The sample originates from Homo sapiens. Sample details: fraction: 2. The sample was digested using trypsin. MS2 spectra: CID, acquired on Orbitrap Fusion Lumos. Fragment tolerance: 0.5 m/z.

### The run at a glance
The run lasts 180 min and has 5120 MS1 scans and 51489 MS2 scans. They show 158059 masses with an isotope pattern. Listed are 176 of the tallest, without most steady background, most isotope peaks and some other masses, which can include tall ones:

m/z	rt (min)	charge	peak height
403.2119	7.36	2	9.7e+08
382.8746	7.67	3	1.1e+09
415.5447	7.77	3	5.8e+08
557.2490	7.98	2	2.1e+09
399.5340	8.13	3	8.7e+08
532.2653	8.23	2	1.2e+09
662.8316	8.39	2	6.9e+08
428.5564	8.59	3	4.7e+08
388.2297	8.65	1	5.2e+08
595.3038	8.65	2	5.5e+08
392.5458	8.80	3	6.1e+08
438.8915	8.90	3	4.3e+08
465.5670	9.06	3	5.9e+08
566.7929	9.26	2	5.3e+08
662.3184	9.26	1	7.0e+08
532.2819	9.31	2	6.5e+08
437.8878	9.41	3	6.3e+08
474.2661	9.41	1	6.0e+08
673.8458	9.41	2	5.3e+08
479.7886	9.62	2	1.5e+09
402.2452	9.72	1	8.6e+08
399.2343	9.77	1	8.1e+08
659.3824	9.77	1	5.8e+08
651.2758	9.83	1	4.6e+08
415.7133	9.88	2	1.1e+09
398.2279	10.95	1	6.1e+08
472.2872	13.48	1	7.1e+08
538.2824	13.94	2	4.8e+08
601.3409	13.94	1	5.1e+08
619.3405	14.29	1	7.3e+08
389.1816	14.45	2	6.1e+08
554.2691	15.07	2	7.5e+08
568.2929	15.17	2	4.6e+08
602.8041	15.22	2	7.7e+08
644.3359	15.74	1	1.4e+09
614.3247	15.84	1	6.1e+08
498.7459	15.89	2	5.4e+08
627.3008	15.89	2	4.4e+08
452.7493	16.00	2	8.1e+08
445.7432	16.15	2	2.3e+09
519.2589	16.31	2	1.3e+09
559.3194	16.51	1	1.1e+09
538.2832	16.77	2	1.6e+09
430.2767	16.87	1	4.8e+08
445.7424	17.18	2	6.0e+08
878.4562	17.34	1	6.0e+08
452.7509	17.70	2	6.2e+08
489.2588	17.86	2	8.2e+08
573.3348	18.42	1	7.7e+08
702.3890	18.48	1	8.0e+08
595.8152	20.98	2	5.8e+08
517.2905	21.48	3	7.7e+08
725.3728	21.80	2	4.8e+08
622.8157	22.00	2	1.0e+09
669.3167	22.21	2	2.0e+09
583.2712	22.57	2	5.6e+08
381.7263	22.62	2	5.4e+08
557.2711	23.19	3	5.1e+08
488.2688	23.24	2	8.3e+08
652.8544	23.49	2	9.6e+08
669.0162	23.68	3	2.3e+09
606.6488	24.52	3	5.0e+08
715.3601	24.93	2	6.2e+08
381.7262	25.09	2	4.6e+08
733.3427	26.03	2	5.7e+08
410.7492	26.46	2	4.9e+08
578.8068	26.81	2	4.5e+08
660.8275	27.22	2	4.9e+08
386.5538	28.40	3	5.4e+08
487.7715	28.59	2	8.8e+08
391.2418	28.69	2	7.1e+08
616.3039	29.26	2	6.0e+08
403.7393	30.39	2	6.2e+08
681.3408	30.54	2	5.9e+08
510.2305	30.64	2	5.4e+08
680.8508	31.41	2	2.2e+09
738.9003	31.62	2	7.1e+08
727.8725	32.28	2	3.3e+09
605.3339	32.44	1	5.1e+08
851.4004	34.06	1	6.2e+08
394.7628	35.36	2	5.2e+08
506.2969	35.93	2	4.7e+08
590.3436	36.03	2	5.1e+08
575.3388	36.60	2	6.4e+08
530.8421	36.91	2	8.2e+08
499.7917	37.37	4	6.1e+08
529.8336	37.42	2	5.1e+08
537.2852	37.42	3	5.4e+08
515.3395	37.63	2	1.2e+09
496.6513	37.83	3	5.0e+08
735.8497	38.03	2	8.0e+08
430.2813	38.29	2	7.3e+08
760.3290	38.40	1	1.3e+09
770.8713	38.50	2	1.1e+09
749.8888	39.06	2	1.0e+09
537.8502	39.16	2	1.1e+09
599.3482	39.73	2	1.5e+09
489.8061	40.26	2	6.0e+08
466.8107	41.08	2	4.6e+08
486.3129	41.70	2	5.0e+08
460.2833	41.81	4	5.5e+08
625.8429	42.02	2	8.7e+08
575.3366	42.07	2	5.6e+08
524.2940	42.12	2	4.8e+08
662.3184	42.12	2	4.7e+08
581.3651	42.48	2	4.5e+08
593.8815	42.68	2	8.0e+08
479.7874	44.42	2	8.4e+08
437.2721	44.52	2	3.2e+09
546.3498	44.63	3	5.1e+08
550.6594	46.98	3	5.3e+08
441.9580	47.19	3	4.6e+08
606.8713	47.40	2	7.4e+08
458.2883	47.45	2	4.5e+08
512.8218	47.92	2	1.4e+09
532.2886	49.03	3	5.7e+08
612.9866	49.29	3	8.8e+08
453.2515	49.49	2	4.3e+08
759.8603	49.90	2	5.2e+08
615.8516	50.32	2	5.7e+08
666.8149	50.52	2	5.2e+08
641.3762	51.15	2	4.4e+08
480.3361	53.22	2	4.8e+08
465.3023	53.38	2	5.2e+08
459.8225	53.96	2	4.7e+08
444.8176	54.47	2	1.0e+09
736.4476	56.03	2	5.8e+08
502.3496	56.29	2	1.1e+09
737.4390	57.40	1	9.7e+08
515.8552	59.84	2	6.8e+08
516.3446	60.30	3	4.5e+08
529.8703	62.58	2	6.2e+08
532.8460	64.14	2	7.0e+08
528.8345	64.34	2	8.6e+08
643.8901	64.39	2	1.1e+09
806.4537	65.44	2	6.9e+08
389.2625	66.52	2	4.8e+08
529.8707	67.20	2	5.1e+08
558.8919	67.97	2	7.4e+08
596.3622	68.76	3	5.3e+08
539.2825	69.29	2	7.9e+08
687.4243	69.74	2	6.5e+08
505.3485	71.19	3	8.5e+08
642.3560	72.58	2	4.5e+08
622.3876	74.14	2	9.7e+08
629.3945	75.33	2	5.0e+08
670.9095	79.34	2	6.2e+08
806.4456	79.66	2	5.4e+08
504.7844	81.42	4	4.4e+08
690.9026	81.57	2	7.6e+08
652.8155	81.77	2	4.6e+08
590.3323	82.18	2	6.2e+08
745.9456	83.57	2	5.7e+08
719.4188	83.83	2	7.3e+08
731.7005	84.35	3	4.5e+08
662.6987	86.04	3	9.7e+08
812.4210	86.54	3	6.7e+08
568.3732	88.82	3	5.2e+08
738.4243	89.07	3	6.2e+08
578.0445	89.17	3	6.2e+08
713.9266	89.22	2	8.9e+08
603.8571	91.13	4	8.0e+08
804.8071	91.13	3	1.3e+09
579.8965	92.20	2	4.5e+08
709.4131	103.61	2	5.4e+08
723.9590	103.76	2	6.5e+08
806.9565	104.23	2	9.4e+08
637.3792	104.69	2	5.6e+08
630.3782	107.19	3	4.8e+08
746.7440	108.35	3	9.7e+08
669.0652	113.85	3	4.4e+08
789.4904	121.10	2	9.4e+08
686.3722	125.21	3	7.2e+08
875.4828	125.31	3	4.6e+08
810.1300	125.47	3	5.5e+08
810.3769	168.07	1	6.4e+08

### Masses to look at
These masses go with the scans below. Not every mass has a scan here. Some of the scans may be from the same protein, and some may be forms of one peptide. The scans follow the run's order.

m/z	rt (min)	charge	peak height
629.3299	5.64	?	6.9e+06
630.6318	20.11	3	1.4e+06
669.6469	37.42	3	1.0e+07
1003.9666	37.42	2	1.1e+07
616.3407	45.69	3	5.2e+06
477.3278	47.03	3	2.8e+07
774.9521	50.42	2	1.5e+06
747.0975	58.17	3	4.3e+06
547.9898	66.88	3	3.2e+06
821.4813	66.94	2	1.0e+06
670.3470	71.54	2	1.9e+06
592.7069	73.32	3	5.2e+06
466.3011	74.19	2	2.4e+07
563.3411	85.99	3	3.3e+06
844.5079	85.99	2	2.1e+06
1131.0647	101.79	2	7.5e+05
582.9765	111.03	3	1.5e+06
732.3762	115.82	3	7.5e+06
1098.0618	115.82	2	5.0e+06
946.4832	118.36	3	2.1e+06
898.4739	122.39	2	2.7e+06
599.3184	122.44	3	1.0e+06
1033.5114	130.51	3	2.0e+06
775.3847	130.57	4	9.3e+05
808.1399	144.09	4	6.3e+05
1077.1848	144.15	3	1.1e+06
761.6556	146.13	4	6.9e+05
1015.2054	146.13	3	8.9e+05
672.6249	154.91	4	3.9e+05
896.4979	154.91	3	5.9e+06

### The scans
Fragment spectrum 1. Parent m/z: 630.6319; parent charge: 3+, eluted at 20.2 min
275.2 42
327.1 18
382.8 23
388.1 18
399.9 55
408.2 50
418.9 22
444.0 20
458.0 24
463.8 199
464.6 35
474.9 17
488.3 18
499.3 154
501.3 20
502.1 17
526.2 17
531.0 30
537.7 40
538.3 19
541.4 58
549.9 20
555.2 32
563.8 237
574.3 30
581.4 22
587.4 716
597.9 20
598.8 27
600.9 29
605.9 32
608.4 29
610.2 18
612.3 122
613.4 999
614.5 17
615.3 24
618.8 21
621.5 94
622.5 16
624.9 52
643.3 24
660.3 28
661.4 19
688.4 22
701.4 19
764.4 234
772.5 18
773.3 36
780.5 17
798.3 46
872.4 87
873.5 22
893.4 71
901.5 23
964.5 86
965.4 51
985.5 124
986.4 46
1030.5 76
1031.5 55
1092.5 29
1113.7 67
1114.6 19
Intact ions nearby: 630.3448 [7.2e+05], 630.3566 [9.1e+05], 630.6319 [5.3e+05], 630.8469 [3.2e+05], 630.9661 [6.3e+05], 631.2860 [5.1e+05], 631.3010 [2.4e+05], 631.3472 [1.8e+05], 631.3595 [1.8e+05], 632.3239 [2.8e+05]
Fragment ions:
764.4: y6
893.4: y7 +E
964.5: y8 +A
1092.5: y9 +Q
615.3: y10(2+) +H
773.3: y14(2+)
574.3: b4
798.3: b6 +SH
463.8: b7(2+) +Q
499.3: b8(2+) +A
563.8: b9(2+) +E
612.3: b10(2+) +P
643.3: b5-H2O
965.4: y8 M+1
Candidates, best first:
1. (tmt)-DSAASHQAEPEAYER | near certain, 99%

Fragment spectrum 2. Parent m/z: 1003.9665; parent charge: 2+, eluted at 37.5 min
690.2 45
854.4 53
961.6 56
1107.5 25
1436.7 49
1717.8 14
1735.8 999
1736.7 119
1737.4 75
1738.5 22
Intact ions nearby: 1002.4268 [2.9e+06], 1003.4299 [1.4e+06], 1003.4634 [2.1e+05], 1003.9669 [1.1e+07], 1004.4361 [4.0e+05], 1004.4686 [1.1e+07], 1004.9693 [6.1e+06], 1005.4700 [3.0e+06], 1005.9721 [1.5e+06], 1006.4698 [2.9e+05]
Fragment ions:
961.6: y6
690.2: y11(2+)
854.4: y14(2+) +ISE
1735.8: b15
1717.8: b15-H2O
1736.7: b15 M+1
Candidates, best first:
1. (ac)-AADISESSGADC(cam)K(tmt)GDPR | very likely, 90%

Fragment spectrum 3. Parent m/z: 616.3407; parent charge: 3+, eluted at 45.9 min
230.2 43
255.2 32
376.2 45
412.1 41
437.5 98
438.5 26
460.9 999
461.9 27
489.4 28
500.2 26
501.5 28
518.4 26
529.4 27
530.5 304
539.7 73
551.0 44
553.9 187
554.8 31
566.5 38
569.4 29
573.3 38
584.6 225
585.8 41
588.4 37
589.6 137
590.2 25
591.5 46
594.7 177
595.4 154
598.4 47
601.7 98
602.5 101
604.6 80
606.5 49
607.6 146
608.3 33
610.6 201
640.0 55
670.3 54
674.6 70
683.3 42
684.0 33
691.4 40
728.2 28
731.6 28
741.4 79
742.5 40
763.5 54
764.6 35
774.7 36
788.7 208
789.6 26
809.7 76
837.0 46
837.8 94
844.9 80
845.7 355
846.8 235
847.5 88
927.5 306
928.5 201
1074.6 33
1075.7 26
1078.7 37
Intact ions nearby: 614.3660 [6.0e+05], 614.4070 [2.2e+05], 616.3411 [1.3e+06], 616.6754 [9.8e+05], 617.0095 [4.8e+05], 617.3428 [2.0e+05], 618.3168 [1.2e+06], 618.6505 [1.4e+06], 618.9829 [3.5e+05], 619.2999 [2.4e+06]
Fragment ions:
569.4: y5
670.3: y6 +T
741.4: y7 +A
927.5: y9 +GE
460.9: b4(2+)
553.9: b6(2+) +GE
589.6: b7(2+) +A
640.0: b8(2+) +T
683.3: b9(2+) +S
788.7: b11(2+) +PL
837.0: b12(2+) +P
610.6: precursor-H2O(3+)
742.5: y7 M+1
928.5: y9 M+1
Candidates, best first:
1. (tmt)-SK(tmt)MDGEATSPLPR | near certain, 99%

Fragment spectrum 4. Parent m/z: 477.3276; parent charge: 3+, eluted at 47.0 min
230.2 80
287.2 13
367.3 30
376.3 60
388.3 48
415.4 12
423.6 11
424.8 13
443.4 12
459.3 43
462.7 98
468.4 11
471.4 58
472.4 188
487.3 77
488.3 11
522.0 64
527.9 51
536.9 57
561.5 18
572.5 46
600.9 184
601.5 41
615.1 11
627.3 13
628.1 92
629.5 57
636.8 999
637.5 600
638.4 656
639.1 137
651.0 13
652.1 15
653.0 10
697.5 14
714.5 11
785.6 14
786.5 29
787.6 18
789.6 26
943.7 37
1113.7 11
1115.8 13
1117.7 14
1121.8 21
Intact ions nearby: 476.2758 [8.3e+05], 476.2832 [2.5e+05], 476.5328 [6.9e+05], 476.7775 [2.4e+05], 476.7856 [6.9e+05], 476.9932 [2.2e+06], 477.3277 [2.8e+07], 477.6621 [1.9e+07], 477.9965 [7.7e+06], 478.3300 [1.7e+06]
Fragment ions:
376.3: y1 +K(tmt)
367.3: y2(2+) +K(tmt)
943.7: y4 +PL
472.4: y4(2+)
522.0: y5(2+) +V
572.5: y6(2+) +T
388.3: b2 +(tmt)-GT
487.3: b3 +V
697.5: b5 +PL
527.9: b6(2+) +K(tmt)
459.3: a3
471.4: precursor-H2O(3+)
488.3: b3 M+1
Candidates, best first:
1. (tmt)-GTVPLK(tmt)K(tmt) | very likely, 90%

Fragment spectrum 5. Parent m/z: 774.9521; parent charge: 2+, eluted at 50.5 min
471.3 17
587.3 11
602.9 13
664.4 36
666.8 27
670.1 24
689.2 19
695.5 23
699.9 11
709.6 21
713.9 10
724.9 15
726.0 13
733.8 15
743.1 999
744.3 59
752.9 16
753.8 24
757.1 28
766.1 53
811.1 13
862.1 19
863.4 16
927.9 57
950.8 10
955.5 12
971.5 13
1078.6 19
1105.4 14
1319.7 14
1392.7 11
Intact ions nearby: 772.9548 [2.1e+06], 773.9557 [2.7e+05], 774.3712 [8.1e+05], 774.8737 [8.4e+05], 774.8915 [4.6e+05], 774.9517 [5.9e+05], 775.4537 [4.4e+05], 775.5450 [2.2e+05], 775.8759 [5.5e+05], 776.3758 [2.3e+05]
Fragment ions:
743.1: b6
766.1: precursor-H2O(2+)
744.3: b6 M+1
Candidates, best first:
1. (tmt)-QLSGAGSETLK(tmt) | likely, 80%

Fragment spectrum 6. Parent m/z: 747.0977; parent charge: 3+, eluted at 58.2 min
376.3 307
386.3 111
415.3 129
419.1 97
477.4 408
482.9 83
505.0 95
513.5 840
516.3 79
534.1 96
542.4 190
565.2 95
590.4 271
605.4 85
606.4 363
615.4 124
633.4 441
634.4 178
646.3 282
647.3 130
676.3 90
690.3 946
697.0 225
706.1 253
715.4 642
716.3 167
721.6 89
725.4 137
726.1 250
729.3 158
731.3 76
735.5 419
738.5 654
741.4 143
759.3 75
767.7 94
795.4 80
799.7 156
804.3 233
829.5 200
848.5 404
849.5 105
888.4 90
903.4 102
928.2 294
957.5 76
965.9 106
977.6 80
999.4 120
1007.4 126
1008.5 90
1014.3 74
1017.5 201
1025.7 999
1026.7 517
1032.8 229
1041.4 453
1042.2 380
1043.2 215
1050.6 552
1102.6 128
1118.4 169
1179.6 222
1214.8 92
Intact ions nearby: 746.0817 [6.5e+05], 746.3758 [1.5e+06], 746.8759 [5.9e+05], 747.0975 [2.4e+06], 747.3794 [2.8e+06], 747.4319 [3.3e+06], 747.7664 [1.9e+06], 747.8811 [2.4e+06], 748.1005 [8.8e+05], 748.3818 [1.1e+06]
Fragment ions:
799.7: y5
1025.7: y7 +PE
513.5: y7(2+)
706.1: y11(2+)
804.3: y13(2+) +PV
633.4: b5
829.5: b7 +PV
957.5: b8 +Q
1014.3: b9 +G
1214.8: b11 +SI
928.2: b15(2+)
615.4: b5-H2O
542.4: b10-H2O(2+)
741.4: precursor-H2O(3+)
634.4: b5 M+1
1026.7: y7 M+1
Candidates, best first:
1. (tmt)-GSASTPVQGSIPEGK(tmt)PLR | very likely, 90%

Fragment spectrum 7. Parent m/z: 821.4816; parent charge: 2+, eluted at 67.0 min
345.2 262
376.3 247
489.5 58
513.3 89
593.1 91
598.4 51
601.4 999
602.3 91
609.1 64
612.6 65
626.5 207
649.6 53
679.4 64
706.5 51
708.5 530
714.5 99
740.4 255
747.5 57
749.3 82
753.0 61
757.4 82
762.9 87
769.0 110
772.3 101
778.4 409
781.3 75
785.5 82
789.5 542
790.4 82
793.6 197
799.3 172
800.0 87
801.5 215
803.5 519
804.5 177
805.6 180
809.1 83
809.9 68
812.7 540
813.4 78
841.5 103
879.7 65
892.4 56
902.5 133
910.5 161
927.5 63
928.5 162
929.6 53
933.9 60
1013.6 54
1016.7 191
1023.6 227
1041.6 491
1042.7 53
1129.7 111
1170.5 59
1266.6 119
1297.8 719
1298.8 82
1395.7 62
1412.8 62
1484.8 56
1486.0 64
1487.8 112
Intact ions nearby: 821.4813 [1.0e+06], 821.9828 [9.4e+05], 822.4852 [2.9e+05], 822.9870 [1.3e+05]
Fragment ions:
376.3: y1 +K(tmt)
601.4: y3 +PQ
714.5: y4 +L
801.5: y5 +S
902.5: y6 +T
1016.7: y7 +N
1129.7: y8 +L
1297.8: y10 +PA
649.6: y10(2+)
345.2: b1 +(tmt)-D
513.3: b3 +PA
626.5: b4 +L
740.4: b5 +N
841.5: b6 +T
928.5: b7 +S
1041.6: b8 +L
1266.6: b10 +PQ
910.5: b7-H2O
1023.6: b8-H2O
598.4: a4
1013.6: a8
812.7: precursor-H2O(2+)
602.3: y3 M+1
929.6: b7 M+1
1042.7: b8 M+1
1298.8: y10 M+1
Candidates, best first:
1. (tmt)-DPALNTSLPQK(tmt) | near certain, 99%

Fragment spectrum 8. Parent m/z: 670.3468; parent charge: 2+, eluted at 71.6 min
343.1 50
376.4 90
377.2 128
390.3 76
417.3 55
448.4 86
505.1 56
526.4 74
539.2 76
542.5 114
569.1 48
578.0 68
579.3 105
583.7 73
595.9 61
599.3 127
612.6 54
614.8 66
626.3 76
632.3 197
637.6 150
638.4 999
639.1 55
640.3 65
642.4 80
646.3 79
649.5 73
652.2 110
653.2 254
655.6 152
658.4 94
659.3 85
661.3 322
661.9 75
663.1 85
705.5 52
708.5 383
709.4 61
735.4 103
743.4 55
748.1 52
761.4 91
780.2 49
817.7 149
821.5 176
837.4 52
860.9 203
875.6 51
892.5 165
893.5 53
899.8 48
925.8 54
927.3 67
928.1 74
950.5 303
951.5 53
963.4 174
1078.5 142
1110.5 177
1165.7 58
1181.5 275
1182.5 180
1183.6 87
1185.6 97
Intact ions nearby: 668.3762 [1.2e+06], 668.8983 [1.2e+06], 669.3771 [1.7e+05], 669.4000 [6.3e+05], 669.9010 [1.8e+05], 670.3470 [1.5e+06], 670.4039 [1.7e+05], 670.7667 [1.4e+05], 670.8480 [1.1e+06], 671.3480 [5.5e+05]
Fragment ions:
390.3: y3 +QSR
632.3: y5 +LE
761.4: y6 +E
892.5: y7 +M
963.4: y8 +A
377.2: b1 +(tmt)-F
448.4: b2 +A
579.3: b3 +M
708.5: b4 +E
821.5: b5 +L
950.5: b6 +E
1078.5: b7 +Q
1165.7: b8 +S
743.4: y6-H2O
661.3: precursor-H2O(2+)
709.4: b4 M+1
893.5: y7 M+1
951.5: b6 M+1
Candidates, best first:
1. (tmt)-FAMELEQSR | near certain, 99%

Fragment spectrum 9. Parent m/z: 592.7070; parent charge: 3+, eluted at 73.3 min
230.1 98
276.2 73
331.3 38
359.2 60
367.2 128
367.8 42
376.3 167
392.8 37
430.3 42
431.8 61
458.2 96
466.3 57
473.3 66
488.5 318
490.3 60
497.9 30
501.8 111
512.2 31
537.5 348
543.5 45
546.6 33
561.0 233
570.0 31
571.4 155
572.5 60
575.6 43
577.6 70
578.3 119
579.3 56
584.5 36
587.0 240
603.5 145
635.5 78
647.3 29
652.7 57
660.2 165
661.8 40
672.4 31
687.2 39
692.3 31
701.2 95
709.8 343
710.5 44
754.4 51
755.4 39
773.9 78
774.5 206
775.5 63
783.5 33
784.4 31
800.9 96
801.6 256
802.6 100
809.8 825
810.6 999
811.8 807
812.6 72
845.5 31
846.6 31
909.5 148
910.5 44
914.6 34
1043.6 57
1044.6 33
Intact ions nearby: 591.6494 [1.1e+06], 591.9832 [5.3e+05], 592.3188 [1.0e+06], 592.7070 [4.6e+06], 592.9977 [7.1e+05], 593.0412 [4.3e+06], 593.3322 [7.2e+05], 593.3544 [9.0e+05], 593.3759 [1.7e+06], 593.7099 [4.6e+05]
Fragment ions:
376.3: y1 +K(tmt)
367.2: y2(2+) +K(tmt)
488.5: y4(2+) +IE
603.5: y6(2+) +TE
660.2: y7(2+) +I
709.8: y8(2+) +V
458.2: b2 +(tmt)-EV
571.4: b3 +I
672.4: b4 +T
801.6: b5 +E
914.6: b6 +I
1043.6: b7 +E
701.2: b8(2+) +K(tmt)
331.3: a1
430.3: a2
543.5: a3
587.0: precursor-H2O(3+)
572.5: b3 M+1
802.6: b5 M+1
1044.6: b7 M+1
Candidates, best first:
1. (tmt)-EVITEIEK(tmt)K(tmt) | near certain, 99%

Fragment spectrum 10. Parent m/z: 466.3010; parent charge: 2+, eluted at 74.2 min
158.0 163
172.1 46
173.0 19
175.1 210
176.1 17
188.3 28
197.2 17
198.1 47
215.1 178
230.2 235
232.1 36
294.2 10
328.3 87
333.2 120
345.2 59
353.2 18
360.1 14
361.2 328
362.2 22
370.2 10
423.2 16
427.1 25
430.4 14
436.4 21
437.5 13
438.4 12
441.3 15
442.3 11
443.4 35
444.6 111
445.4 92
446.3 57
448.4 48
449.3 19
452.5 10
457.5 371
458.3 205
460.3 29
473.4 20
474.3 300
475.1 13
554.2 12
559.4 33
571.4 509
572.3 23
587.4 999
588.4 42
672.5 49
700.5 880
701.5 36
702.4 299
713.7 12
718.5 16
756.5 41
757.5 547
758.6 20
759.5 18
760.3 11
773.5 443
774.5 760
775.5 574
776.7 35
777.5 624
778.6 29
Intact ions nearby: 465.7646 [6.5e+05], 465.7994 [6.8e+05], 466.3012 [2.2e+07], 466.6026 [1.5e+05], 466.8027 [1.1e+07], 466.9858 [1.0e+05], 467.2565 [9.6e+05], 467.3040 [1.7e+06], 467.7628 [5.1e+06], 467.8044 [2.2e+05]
Fragment ions: none
Candidates, best first: no peptide assigned

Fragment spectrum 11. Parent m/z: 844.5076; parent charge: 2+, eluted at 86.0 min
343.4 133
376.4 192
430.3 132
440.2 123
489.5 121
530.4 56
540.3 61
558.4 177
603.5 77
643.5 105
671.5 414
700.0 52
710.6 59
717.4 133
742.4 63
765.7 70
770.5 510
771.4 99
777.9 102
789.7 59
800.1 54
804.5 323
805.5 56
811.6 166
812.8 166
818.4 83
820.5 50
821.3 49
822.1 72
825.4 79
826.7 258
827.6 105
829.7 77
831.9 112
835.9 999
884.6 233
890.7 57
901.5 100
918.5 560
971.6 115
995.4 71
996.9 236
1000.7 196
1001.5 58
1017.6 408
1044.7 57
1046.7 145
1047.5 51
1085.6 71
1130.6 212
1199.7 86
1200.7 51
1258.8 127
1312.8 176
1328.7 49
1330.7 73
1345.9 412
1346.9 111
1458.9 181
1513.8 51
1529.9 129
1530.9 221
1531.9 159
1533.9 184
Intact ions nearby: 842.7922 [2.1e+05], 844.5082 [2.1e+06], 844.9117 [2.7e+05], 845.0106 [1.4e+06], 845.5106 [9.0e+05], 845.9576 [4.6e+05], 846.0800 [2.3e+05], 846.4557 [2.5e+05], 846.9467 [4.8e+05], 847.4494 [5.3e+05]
Fragment ions:
376.4: y1 +K(tmt)
489.5: y2 +L
603.5: y3 +N
717.4: y4 +N
804.5: y5 +S
918.5: y6 +N
1017.6: y7 +V
1130.6: y8 +L
1258.8: y9 +Q
1345.9: y10 +S
343.4: b1 +(tmt)-L
430.3: b2 +S
558.4: b3 +Q
671.5: b4 +L
770.5: b5 +V
884.6: b6 +N
971.6: b7 +S
1085.6: b8 +N
1199.7: b9 +N
1312.8: b10 +L
901.5: y6-NH3
540.3: b3-H2O
530.4: a3
643.5: a4
835.9: precursor-H2O(2+)
771.4: b5 M+1
805.5: y5 M+1
1200.7: b9 M+1
1346.9: y10 M+1
Candidates, best first:
1. (tmt)-LSQLVNSNNLK(tmt) | near certain, 99%

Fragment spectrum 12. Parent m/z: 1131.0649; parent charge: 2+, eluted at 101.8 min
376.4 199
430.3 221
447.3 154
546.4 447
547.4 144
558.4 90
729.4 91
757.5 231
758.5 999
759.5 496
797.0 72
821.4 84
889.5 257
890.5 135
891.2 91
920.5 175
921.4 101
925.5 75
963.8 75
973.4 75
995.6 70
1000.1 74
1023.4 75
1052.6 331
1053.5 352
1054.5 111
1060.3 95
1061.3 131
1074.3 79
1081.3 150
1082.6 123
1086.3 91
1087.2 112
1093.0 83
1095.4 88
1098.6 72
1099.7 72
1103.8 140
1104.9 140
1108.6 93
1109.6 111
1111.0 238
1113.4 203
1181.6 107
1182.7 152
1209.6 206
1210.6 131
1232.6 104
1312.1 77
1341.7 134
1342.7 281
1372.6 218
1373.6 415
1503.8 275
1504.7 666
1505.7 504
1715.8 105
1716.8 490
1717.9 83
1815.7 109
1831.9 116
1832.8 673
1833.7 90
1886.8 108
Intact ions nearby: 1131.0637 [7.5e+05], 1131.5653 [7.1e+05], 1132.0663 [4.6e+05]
Fragment ions:
376.4: y1 +K(tmt)
447.3: y2 +A
546.4: y3 +V
758.5: y5 +PD
889.5: y6 +M
1052.6: y7 +Y
1181.6: y8 +E
1341.7: y9 +C(cam)
1504.7: y10 +Y
1831.9: y13 +PTE
973.4: y14(2+) +L
430.3: b2 +(tmt)-SL
757.5: b5 +PTE
920.5: b6 +Y
1209.6: b8 +C(cam)E
1372.6: b9 +Y
1503.8: b10 +M
1715.8: b12 +PD
1716.8: y12-H2O
729.4: a5
547.4: y3 M+1
759.5: y5 M+1
890.5: y6 M+1
921.4: b6 M+1
1210.6: b8 M+1
1505.7: y10 M+1
1717.9: y12-H2O M+1
Candidates, best first:
1. (tmt)-SLPTEYC(cam)EYMPDVAK(tmt) | near certain, 99%

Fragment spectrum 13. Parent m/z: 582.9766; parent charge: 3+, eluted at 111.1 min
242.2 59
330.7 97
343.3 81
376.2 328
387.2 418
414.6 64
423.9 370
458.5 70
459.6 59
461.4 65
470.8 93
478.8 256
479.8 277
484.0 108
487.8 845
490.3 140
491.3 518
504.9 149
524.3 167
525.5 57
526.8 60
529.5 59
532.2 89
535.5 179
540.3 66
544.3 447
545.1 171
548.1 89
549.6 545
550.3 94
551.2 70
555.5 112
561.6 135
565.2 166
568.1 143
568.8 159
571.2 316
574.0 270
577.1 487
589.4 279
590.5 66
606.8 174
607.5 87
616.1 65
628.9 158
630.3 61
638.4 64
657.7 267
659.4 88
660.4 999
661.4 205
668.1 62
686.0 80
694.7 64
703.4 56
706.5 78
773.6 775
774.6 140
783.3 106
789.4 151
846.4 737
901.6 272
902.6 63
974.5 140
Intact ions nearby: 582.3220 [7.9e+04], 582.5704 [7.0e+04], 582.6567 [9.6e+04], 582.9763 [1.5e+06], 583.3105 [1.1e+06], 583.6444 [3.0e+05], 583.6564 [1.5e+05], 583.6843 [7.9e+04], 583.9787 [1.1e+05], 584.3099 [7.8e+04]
Fragment ions:
376.2: y1 +K(tmt)
491.3: y2 +D
638.4: y3 +M(ox)
789.4: y4 +C(triox)
846.4: y5 +G
423.9: y5(2+)
974.5: y6 +Q
487.8: y6(2+)
544.3: y7(2+) +L
343.3: b1 +(tmt)-L
490.3: b2 +F
589.4: b3 +V
660.4: b4 +A
773.6: b5 +L
387.2: b5(2+)
901.6: b6 +Q
479.8: b7(2+) +G
555.5: b8(2+) +C(triox)
628.9: b9(2+) +M(ox)
470.8: b7-H2O(2+)
577.1: precursor-H2O(3+)
590.5: b3 M+1
661.4: b4 M+1
774.6: b5 M+1
902.6: b6 M+1
Candidates, best first:
1. (tmt)-LFVALQGC(triox)M(ox)DK(tmt) | very likely, 90%

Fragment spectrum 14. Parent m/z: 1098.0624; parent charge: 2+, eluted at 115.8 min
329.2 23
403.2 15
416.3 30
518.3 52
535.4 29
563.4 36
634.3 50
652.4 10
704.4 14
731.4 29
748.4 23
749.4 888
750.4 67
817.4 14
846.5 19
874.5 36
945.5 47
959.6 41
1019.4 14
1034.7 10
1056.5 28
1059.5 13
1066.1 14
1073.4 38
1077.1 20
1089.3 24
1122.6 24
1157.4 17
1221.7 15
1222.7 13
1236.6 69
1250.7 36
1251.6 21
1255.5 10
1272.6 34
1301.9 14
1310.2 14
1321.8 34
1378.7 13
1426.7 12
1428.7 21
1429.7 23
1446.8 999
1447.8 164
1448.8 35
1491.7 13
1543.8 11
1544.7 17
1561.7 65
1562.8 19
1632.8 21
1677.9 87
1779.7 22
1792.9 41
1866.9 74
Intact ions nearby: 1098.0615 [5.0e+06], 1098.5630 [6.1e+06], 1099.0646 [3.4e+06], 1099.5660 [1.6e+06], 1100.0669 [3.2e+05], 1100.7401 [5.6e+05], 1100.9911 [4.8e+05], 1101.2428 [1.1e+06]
Fragment ions:
518.3: y4
704.4: y6 +AD
874.5: y8 +GL
945.5: y9 +A
1073.4: y10 +Q
1236.6: y11 +Y
1446.8: y13 +PI
1561.7: y14 +D
1632.8: y15 +A
1866.9: y17 +SF
329.2: b1 +(tmt)-V
416.3: b2 +S
563.4: b3 +F
634.3: b4 +A
749.4: b5 +D
846.5: b6 +P
959.6: b7 +I
1122.6: b8 +Y
1250.7: b9 +Q
1321.8: b10 +A
1378.7: b11 +G
1677.9: b14 +LAD
1792.9: b15 +D
1056.5: y10-NH3
1428.7: y13-H2O
1429.7: y13-NH3
731.4: b5-H2O
535.4: a3
1089.3: precursor-H2O(2+)
750.4: b5 M+1
1251.6: b9 M+1
1447.8: y13 M+1
Candidates, best first:
1. (tmt)-VSFADPIYQAGLADDIDR | near certain, 99%

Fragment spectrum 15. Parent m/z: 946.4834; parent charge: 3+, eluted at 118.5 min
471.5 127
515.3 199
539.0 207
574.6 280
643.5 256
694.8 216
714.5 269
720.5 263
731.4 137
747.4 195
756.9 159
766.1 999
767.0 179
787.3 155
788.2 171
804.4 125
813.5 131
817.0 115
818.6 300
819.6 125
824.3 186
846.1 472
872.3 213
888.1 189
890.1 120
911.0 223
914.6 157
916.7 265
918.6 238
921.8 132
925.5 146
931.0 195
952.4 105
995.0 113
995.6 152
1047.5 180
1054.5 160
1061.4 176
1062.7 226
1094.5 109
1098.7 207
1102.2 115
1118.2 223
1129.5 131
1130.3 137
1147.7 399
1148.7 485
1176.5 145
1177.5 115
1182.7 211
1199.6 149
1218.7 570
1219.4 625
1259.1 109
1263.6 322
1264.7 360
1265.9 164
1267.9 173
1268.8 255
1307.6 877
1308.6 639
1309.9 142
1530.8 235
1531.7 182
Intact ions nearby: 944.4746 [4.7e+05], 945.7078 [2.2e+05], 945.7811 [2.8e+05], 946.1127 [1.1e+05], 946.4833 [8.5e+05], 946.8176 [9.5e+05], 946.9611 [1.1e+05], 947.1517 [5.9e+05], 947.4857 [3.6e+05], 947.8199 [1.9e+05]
Fragment ions:
515.3: y4
643.5: y5 +Q
714.5: y6 +A
813.5: y7 +V
1176.5: y10 +DTM(ox)
1263.6: y11 +S
1530.8: y14 +PGI
766.1: y14(2+)
846.1: y15(2+) +C(cam)
471.5: b3 +(tmt)-GAI
747.4: b5 +YL
818.6: b6 +A
1147.7: b9 +EEA
1307.6: b10 +C(cam)
731.4: b12(2+) +PG
788.2: b13(2+) +I
1062.7: b18(2+)
1218.7: b21(2+) +AQL
819.6: b6 M+1
1177.5: y10 M+1
1308.6: b10 M+1
1531.7: y14 M+1
Candidates, best first:
1. (tmt)-GAIYLAEEAC(cam)PGISDTM(ox)VAQLVQR | near certain, 99%

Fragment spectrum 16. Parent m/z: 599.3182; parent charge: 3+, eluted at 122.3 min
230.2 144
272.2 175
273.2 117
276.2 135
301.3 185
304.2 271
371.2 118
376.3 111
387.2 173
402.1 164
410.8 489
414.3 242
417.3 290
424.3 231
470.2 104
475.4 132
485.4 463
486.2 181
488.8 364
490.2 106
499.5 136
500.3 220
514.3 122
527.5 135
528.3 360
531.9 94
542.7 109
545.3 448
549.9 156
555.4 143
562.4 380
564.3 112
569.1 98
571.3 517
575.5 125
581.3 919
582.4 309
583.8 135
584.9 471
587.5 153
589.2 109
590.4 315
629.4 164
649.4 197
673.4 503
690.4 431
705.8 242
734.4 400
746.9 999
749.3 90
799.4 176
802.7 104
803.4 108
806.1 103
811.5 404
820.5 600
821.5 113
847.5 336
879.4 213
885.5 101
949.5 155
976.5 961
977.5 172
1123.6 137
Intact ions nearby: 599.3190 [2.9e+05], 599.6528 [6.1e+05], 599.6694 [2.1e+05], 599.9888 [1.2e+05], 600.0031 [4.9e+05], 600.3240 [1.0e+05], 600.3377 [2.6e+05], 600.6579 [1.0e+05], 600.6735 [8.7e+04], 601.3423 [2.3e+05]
Fragment ions:
304.2: y2 +ER
417.3: y3 +L
545.3: y4 +Q
673.4: y5 +Q
820.5: y6 +F
410.8: y6(2+)
949.5: y7 +E
475.4: y7(2+)
531.9: y8(2+) +L
589.2: y9(2+) +D
734.4: b4
847.5: b5 +L
976.5: b6 +E
488.8: b6(2+)
1123.6: b7 +F
562.4: b7(2+)
690.4: b9(2+) +QQ
746.9: b10(2+) +L
811.5: b11(2+) +E
528.3: y4-NH3
821.5: y6 M+1
977.5: b6 M+1
Candidates, best first:
1. (tmt)-LFEDLEFQQLER | near certain, 99%

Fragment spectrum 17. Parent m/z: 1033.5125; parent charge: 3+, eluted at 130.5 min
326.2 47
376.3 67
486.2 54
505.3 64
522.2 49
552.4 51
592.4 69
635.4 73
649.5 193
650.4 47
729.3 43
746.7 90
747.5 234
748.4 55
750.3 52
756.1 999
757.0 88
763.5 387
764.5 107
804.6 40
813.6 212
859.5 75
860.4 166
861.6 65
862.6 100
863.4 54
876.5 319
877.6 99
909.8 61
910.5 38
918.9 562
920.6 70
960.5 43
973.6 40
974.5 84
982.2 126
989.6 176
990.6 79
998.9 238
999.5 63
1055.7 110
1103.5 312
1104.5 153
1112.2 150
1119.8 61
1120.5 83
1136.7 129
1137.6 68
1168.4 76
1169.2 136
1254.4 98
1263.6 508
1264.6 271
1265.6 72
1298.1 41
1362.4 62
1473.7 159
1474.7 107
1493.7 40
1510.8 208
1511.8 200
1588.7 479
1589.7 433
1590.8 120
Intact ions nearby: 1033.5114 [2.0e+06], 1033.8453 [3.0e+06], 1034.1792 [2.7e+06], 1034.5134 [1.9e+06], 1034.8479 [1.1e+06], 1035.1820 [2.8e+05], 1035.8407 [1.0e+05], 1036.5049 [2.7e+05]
Fragment ions:
376.3: y1 +K(tmt)
505.3: y2 +E
592.4: y3 +S
649.5: y4 +G
763.5: y5 +N
876.5: y6 +I
989.6: y7 +I
1136.7: y8 +F
1510.8: y12
756.1: y12(2+)
813.6: y13(2+) +D
918.9: y15(2+) +PL
998.9: y16(2+) +C(cam)
1120.5: y18(2+) +NE
860.4: b5
974.5: b6 +N
1103.5: b7 +E
1263.6: b8 +C(cam)
1473.7: b10 +PL
1588.7: b11 +D
982.2: b15(2+)
1055.7: b16(2+) +F
1112.2: b17(2+) +I
1254.4: b20(2+) +ING
1298.1: b21(2+) +S
1362.4: b22(2+) +E
859.5: y6-NH3
729.3: b4-H2O
764.5: y5 M+1
861.6: b5 M+1
877.6: y6 M+1
990.6: y7 M+1
1104.5: b7 M+1
1137.6: y8 M+1
1264.6: b8 M+1
1474.7: b10 M+1
1511.8: y12 M+1
1589.7: b11 M+1
Candidates, best first:
1. (tmt)-DLC(cam)ELNEC(cam)PLDPGGYFIINGSEK(tmt) | near certain, 99%

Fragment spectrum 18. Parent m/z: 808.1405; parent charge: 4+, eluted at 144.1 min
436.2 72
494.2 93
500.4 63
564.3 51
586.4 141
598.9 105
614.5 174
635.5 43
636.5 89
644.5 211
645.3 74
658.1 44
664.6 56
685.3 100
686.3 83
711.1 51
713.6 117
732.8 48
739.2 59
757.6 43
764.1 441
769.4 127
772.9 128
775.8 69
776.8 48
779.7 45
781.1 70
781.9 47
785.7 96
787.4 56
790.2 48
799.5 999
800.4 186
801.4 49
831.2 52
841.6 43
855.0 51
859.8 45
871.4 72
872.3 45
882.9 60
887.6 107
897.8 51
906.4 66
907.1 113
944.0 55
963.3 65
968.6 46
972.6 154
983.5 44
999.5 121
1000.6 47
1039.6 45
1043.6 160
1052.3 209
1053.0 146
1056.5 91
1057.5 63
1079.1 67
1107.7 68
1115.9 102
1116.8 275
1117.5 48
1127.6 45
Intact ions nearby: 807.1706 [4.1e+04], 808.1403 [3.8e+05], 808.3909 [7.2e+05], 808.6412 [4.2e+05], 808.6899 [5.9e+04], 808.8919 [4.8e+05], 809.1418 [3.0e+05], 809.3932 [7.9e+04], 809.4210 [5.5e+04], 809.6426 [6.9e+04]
Fragment ions:
494.2: y4
769.4: y6 +QF
1056.5: y9 +GTE
785.7: y14(2+)
586.4: b3 +(tmt)-QVE
685.3: b4 +V
871.4: b6 +DA
644.5: b9(2+) +QQC(cam)
887.6: b13(2+)
944.0: b14(2+) +L
999.5: b7 or y8
1052.3: b16(2+) or y18(2+)
1115.9: y19(2+) or b18(2+)
872.3: b6 M+1
1057.5: y9 M+1
Candidates, best first:
1. (tmt)-QVEVDAQQC(cam)MLEILDTAGTEQFTAM(ox)R | near certain, 98%

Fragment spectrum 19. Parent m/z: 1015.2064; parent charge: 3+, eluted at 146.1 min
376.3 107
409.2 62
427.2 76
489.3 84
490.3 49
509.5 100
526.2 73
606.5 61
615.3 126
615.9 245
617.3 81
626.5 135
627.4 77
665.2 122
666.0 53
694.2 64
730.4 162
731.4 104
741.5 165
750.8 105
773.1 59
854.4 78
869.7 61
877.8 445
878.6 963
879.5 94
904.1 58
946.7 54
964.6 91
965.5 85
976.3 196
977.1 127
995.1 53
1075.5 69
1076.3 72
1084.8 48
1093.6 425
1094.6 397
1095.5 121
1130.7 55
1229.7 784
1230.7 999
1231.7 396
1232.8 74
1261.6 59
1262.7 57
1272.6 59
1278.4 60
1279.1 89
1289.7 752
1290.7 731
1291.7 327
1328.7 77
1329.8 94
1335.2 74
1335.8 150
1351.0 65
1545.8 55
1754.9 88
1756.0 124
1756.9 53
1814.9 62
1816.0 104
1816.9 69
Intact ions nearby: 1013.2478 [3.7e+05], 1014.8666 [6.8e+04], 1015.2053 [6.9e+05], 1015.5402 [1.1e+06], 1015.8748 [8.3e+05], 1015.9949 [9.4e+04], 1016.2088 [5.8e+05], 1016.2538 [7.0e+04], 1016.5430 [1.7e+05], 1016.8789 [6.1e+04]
Fragment ions:
376.3: y1 +K(tmt)
489.3: y2 +I
626.5: y3 +H
741.5: y4 +D
854.4: y5 +L
509.5: y6(2+) +Y
1229.7: y8 +PD
615.3: y8(2+)
1328.7: y9 +V
665.2: y9(2+)
773.1: y11(2+) +SE
1754.9: y13 +PL
877.8: y13(2+)
976.3: y15(2+) +PV
617.3: b4
730.4: b5 +I
964.6: b7 +FS
1093.6: b8 +E
1289.7: b10 +PV
750.8: b12(2+) +PL
1814.9: b15 +SEV
1278.4: b21(2+)
1335.2: b22(2+) +I
1272.6: b10-NH3
1290.7: b10 M+1
Candidates, best first:
1. (tmt)-DTGNIFSEPVPLSEVPDYLDHIK(tmt) | near certain, 99%

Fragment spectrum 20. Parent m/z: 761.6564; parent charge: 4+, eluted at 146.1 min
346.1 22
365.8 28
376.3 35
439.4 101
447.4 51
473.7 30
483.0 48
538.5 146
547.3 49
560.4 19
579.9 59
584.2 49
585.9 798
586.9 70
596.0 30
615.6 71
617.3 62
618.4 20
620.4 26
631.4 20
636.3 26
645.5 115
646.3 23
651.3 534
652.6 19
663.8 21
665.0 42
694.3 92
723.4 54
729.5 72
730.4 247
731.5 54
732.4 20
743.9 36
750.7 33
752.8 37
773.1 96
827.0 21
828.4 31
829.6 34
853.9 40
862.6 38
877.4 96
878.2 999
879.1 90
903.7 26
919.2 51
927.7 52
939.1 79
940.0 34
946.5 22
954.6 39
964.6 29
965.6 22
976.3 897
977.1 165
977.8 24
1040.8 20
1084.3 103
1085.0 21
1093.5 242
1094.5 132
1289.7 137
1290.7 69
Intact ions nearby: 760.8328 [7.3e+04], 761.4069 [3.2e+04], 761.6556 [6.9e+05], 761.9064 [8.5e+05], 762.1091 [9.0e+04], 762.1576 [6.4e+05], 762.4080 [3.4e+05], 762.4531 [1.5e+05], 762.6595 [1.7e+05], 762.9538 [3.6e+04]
Same neutral mass as scan 19, in a different charge state and at about the same time. Recurring here: that scan's b7, b8, b10, y1, y9(2+), y11(2+), y13(2+) and y15(2+).
Fragment ions:
376.3: y1 +K(tmt)
665.0: y9(2+)
729.5: y10(2+) +E
773.1: y11(2+) +S
829.6: y12(2+) +L
878.2: y13(2+) +P
585.9: y13(3+)
927.7: y14(2+) +V
976.3: y15(2+) +P
651.3: y15(3+)
1084.3: y17(2+) +SE
617.3: b4
730.4: b5 +I
877.4: b6 +F
439.4: b6(2+)
964.6: b7 +S
1093.5: b8 +E
1289.7: b10 +PV
946.5: b7-H2O
694.3: y16(3+) or b11(2+)
618.4: b4 M+1
731.5: b5 M+1
965.6: b7 M+1
1094.5: b8 M+1
Candidates, best first:
1. (tmt)-DTGNIFSEPVPLSEVPDYLDHIK(tmt) | near certain, 99%

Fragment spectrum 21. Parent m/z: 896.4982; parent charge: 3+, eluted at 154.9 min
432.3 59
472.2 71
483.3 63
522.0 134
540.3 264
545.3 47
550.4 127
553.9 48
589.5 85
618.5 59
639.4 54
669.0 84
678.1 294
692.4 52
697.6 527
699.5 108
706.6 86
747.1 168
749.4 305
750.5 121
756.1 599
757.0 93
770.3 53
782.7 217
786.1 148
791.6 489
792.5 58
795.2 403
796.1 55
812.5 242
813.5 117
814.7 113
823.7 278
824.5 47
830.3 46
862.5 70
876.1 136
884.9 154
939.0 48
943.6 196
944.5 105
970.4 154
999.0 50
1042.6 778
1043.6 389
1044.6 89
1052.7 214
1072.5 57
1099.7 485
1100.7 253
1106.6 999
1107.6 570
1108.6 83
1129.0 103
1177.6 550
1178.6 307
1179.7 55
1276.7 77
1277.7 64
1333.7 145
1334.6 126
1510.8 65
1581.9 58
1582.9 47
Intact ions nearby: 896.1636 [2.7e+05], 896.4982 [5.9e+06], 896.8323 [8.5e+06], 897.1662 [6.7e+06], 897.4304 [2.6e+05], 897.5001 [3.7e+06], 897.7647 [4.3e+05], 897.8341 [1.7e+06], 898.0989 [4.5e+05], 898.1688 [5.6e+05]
Fragment ions:
545.3: y4
692.4: y5 +F
749.4: y6 +G
862.5: y7 +I
1106.6: y9 +PF
553.9: y9(2+)
1177.6: y10 +A
589.5: y10(2+)
1276.7: y11 +V
1333.7: y12 +G
795.2: y15(2+) +PGT
823.7: y16(2+) +G
939.0: y18(2+) +MV
699.5: b5
812.5: b6 +I
943.6: b7 +M
1042.6: b8 +V
522.0: b8(2+)
1099.7: b9 +G
550.4: b9(2+)
678.1: b12(2+) +PGT
706.6: b13(2+) +G
1510.8: b14 +V
756.1: b14(2+)
1581.9: b15 +A
791.6: b15(2+)
970.4: b18(2+) +PFI
1129.0: b21(2+) +GFI
786.1: y15-H2O(2+)
669.0: b12-H2O(2+)
697.6: b13-H2O(2+)
782.7: b15-H2O(2+)
750.5: y6 M+1
813.5: b6 M+1
944.5: b7 M+1
1043.6: b8 M+1
1100.7: b9 M+1
1107.6: y9 M+1
1178.6: y10 M+1
1277.7: y11 M+1
1334.6: y12 M+1
1582.9: b15 M+1
Candidates, best first:
1. (tmt)-ATTPVIMVGPGTGVAPFIGFIQER | near certain, 99%

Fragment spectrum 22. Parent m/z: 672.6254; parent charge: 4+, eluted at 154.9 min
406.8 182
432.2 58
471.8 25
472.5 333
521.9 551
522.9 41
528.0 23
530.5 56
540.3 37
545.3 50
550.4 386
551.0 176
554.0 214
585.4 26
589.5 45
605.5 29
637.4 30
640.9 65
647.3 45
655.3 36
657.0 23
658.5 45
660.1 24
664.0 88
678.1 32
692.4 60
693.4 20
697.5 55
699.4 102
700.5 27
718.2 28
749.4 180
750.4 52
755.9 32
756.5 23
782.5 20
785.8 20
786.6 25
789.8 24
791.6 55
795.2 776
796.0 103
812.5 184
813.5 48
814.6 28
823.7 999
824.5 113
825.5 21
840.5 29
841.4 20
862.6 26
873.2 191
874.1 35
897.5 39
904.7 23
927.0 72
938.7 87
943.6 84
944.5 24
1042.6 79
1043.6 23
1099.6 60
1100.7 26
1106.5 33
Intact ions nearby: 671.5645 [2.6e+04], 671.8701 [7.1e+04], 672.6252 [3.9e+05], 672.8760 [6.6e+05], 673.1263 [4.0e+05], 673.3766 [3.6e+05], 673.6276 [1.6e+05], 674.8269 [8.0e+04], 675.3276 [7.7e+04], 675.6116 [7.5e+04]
Same neutral mass as scan 21, at another charge and at about the same time. Shared peaks include scan 21's y4, y5, y6, y7, y9(2+), y15(2+), y16(2+) and y18(2+).
Fragment ions:
432.2: y3 +QER
545.3: y4 +I
692.4: y5 +F
749.4: y6 +G
862.6: y7 +I
554.0: y9(2+) +PF
795.2: y15(2+)
823.7: y16(2+) +G
873.2: y17(2+) +V
938.7: y18(2+) +M
699.4: b5
812.5: b6 +I
406.8: b6(2+)
943.6: b7 +M
472.5: b7(2+)
1042.6: b8 +V
521.9: b8(2+)
1099.6: b9 +G
550.4: b9(2+)
755.9: b14(2+)
693.4: y5 M+1
700.5: b5 M+1
750.4: y6 M+1
813.5: b6 M+1
944.5: b7 M+1
1043.6: b8 M+1
1100.7: b9 M+1
Candidates, best first:
1. (tmt)-ATTPVIMVGPGTGVAPFIGFIQER | near certain, 99%

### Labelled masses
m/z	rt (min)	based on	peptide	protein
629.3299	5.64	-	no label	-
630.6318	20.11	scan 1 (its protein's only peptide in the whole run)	(tmt)-DSAASHQAEPEAYER	PRAG1 (rests on one peptide)
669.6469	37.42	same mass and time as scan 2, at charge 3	(ac)-AADISESSGADC(cam)K(tmt)GDPR	DENR
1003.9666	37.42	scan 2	(ac)-AADISESSGADC(cam)K(tmt)GDPR	DENR
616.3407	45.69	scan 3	(tmt)-SK(tmt)MDGEATSPLPR	PHLDB1
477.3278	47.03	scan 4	(tmt)-GTVPLK(tmt)K(tmt)	SPG21
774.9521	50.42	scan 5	(tmt)-QLSGAGSETLK(tmt) (uncertain)	NUBPL, if the peptide is right
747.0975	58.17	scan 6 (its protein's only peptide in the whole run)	(tmt)-GSASTPVQGSIPEGK(tmt)PLR	AGFG2 (rests on one peptide)
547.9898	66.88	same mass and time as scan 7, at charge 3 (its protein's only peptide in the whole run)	(tmt)-DPALNTSLPQK(tmt)	RAPGEF6 (rests on one peptide)
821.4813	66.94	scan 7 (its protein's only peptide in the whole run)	(tmt)-DPALNTSLPQK(tmt)	RAPGEF6 (rests on one peptide)
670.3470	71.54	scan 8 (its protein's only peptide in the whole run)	(tmt)-FAMELEQSR	POLK (rests on one peptide)
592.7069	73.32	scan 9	(tmt)-EVITEIEK(tmt)K(tmt)	RIF1
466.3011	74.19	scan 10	no label	-
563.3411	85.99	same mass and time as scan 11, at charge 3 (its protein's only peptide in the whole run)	(tmt)-LSQLVNSNNLK(tmt)	CPA4 (rests on one peptide)
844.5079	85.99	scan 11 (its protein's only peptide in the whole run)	(tmt)-LSQLVNSNNLK(tmt)	CPA4 (rests on one peptide)
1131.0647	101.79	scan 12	(tmt)-SLPTEYC(cam)EYMPDVAK(tmt)	DENR
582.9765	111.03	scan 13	(tmt)-LFVALQGC(triox)M(ox)DK(tmt)	ACADVL
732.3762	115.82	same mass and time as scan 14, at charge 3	(tmt)-VSFADPIYQAGLADDIDR	RIF1
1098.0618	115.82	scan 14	(tmt)-VSFADPIYQAGLADDIDR	RIF1
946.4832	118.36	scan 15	(tmt)-GAIYLAEEAC(cam)PGISDTM(ox)VAQLVQR	STK24
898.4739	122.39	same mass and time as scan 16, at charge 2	(tmt)-LFEDLEFQQLER	PHLDB1
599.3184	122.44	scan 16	(tmt)-LFEDLEFQQLER	PHLDB1
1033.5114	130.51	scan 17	(tmt)-DLC(cam)ELNEC(cam)PLDPGGYFIINGSEK(tmt)	POLR2B
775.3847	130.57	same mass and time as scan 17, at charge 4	(tmt)-DLC(cam)ELNEC(cam)PLDPGGYFIINGSEK(tmt)	POLR2B
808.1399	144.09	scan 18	(tmt)-QVEVDAQQC(cam)MLEILDTAGTEQFTAM(ox)R	RAP1B (or a close relative)
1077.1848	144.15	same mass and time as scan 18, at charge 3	(tmt)-QVEVDAQQC(cam)MLEILDTAGTEQFTAM(ox)R	RAP1B (or a close relative)
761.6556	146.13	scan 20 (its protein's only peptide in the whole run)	(tmt)-DTGNIFSEPVPLSEVPDYLDHIK(tmt)	BRPF1 (rests on one peptide)
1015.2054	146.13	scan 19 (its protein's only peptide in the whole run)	(tmt)-DTGNIFSEPVPLSEVPDYLDHIK(tmt)	BRPF1 (rests on one peptide)
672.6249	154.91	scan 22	(tmt)-ATTPVIMVGPGTGVAPFIGFIQER	POR
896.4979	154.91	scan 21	(tmt)-ATTPVIMVGPGTGVAPFIGFIQER	POR

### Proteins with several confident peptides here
- Scans 2 and 12: 2 peptides of Density-regulated protein (DENR, O43583). These scans cover residues 2-18 and 38-52 of its 198 residues.
- Scans 3 and 16: 2 peptides of Pleckstrin homology-like domain family B member 1 (PHLDB1, Q86UU1). These scans cover residues 804-815 and 963-975 of its 1377 residues.
- Scans 9 and 14: 2 peptides of Telomere-associated protein RIF1 (RIF1, Q5UIP0). These scans cover residues 44-52 and 2204-2221 of its 2472 residues.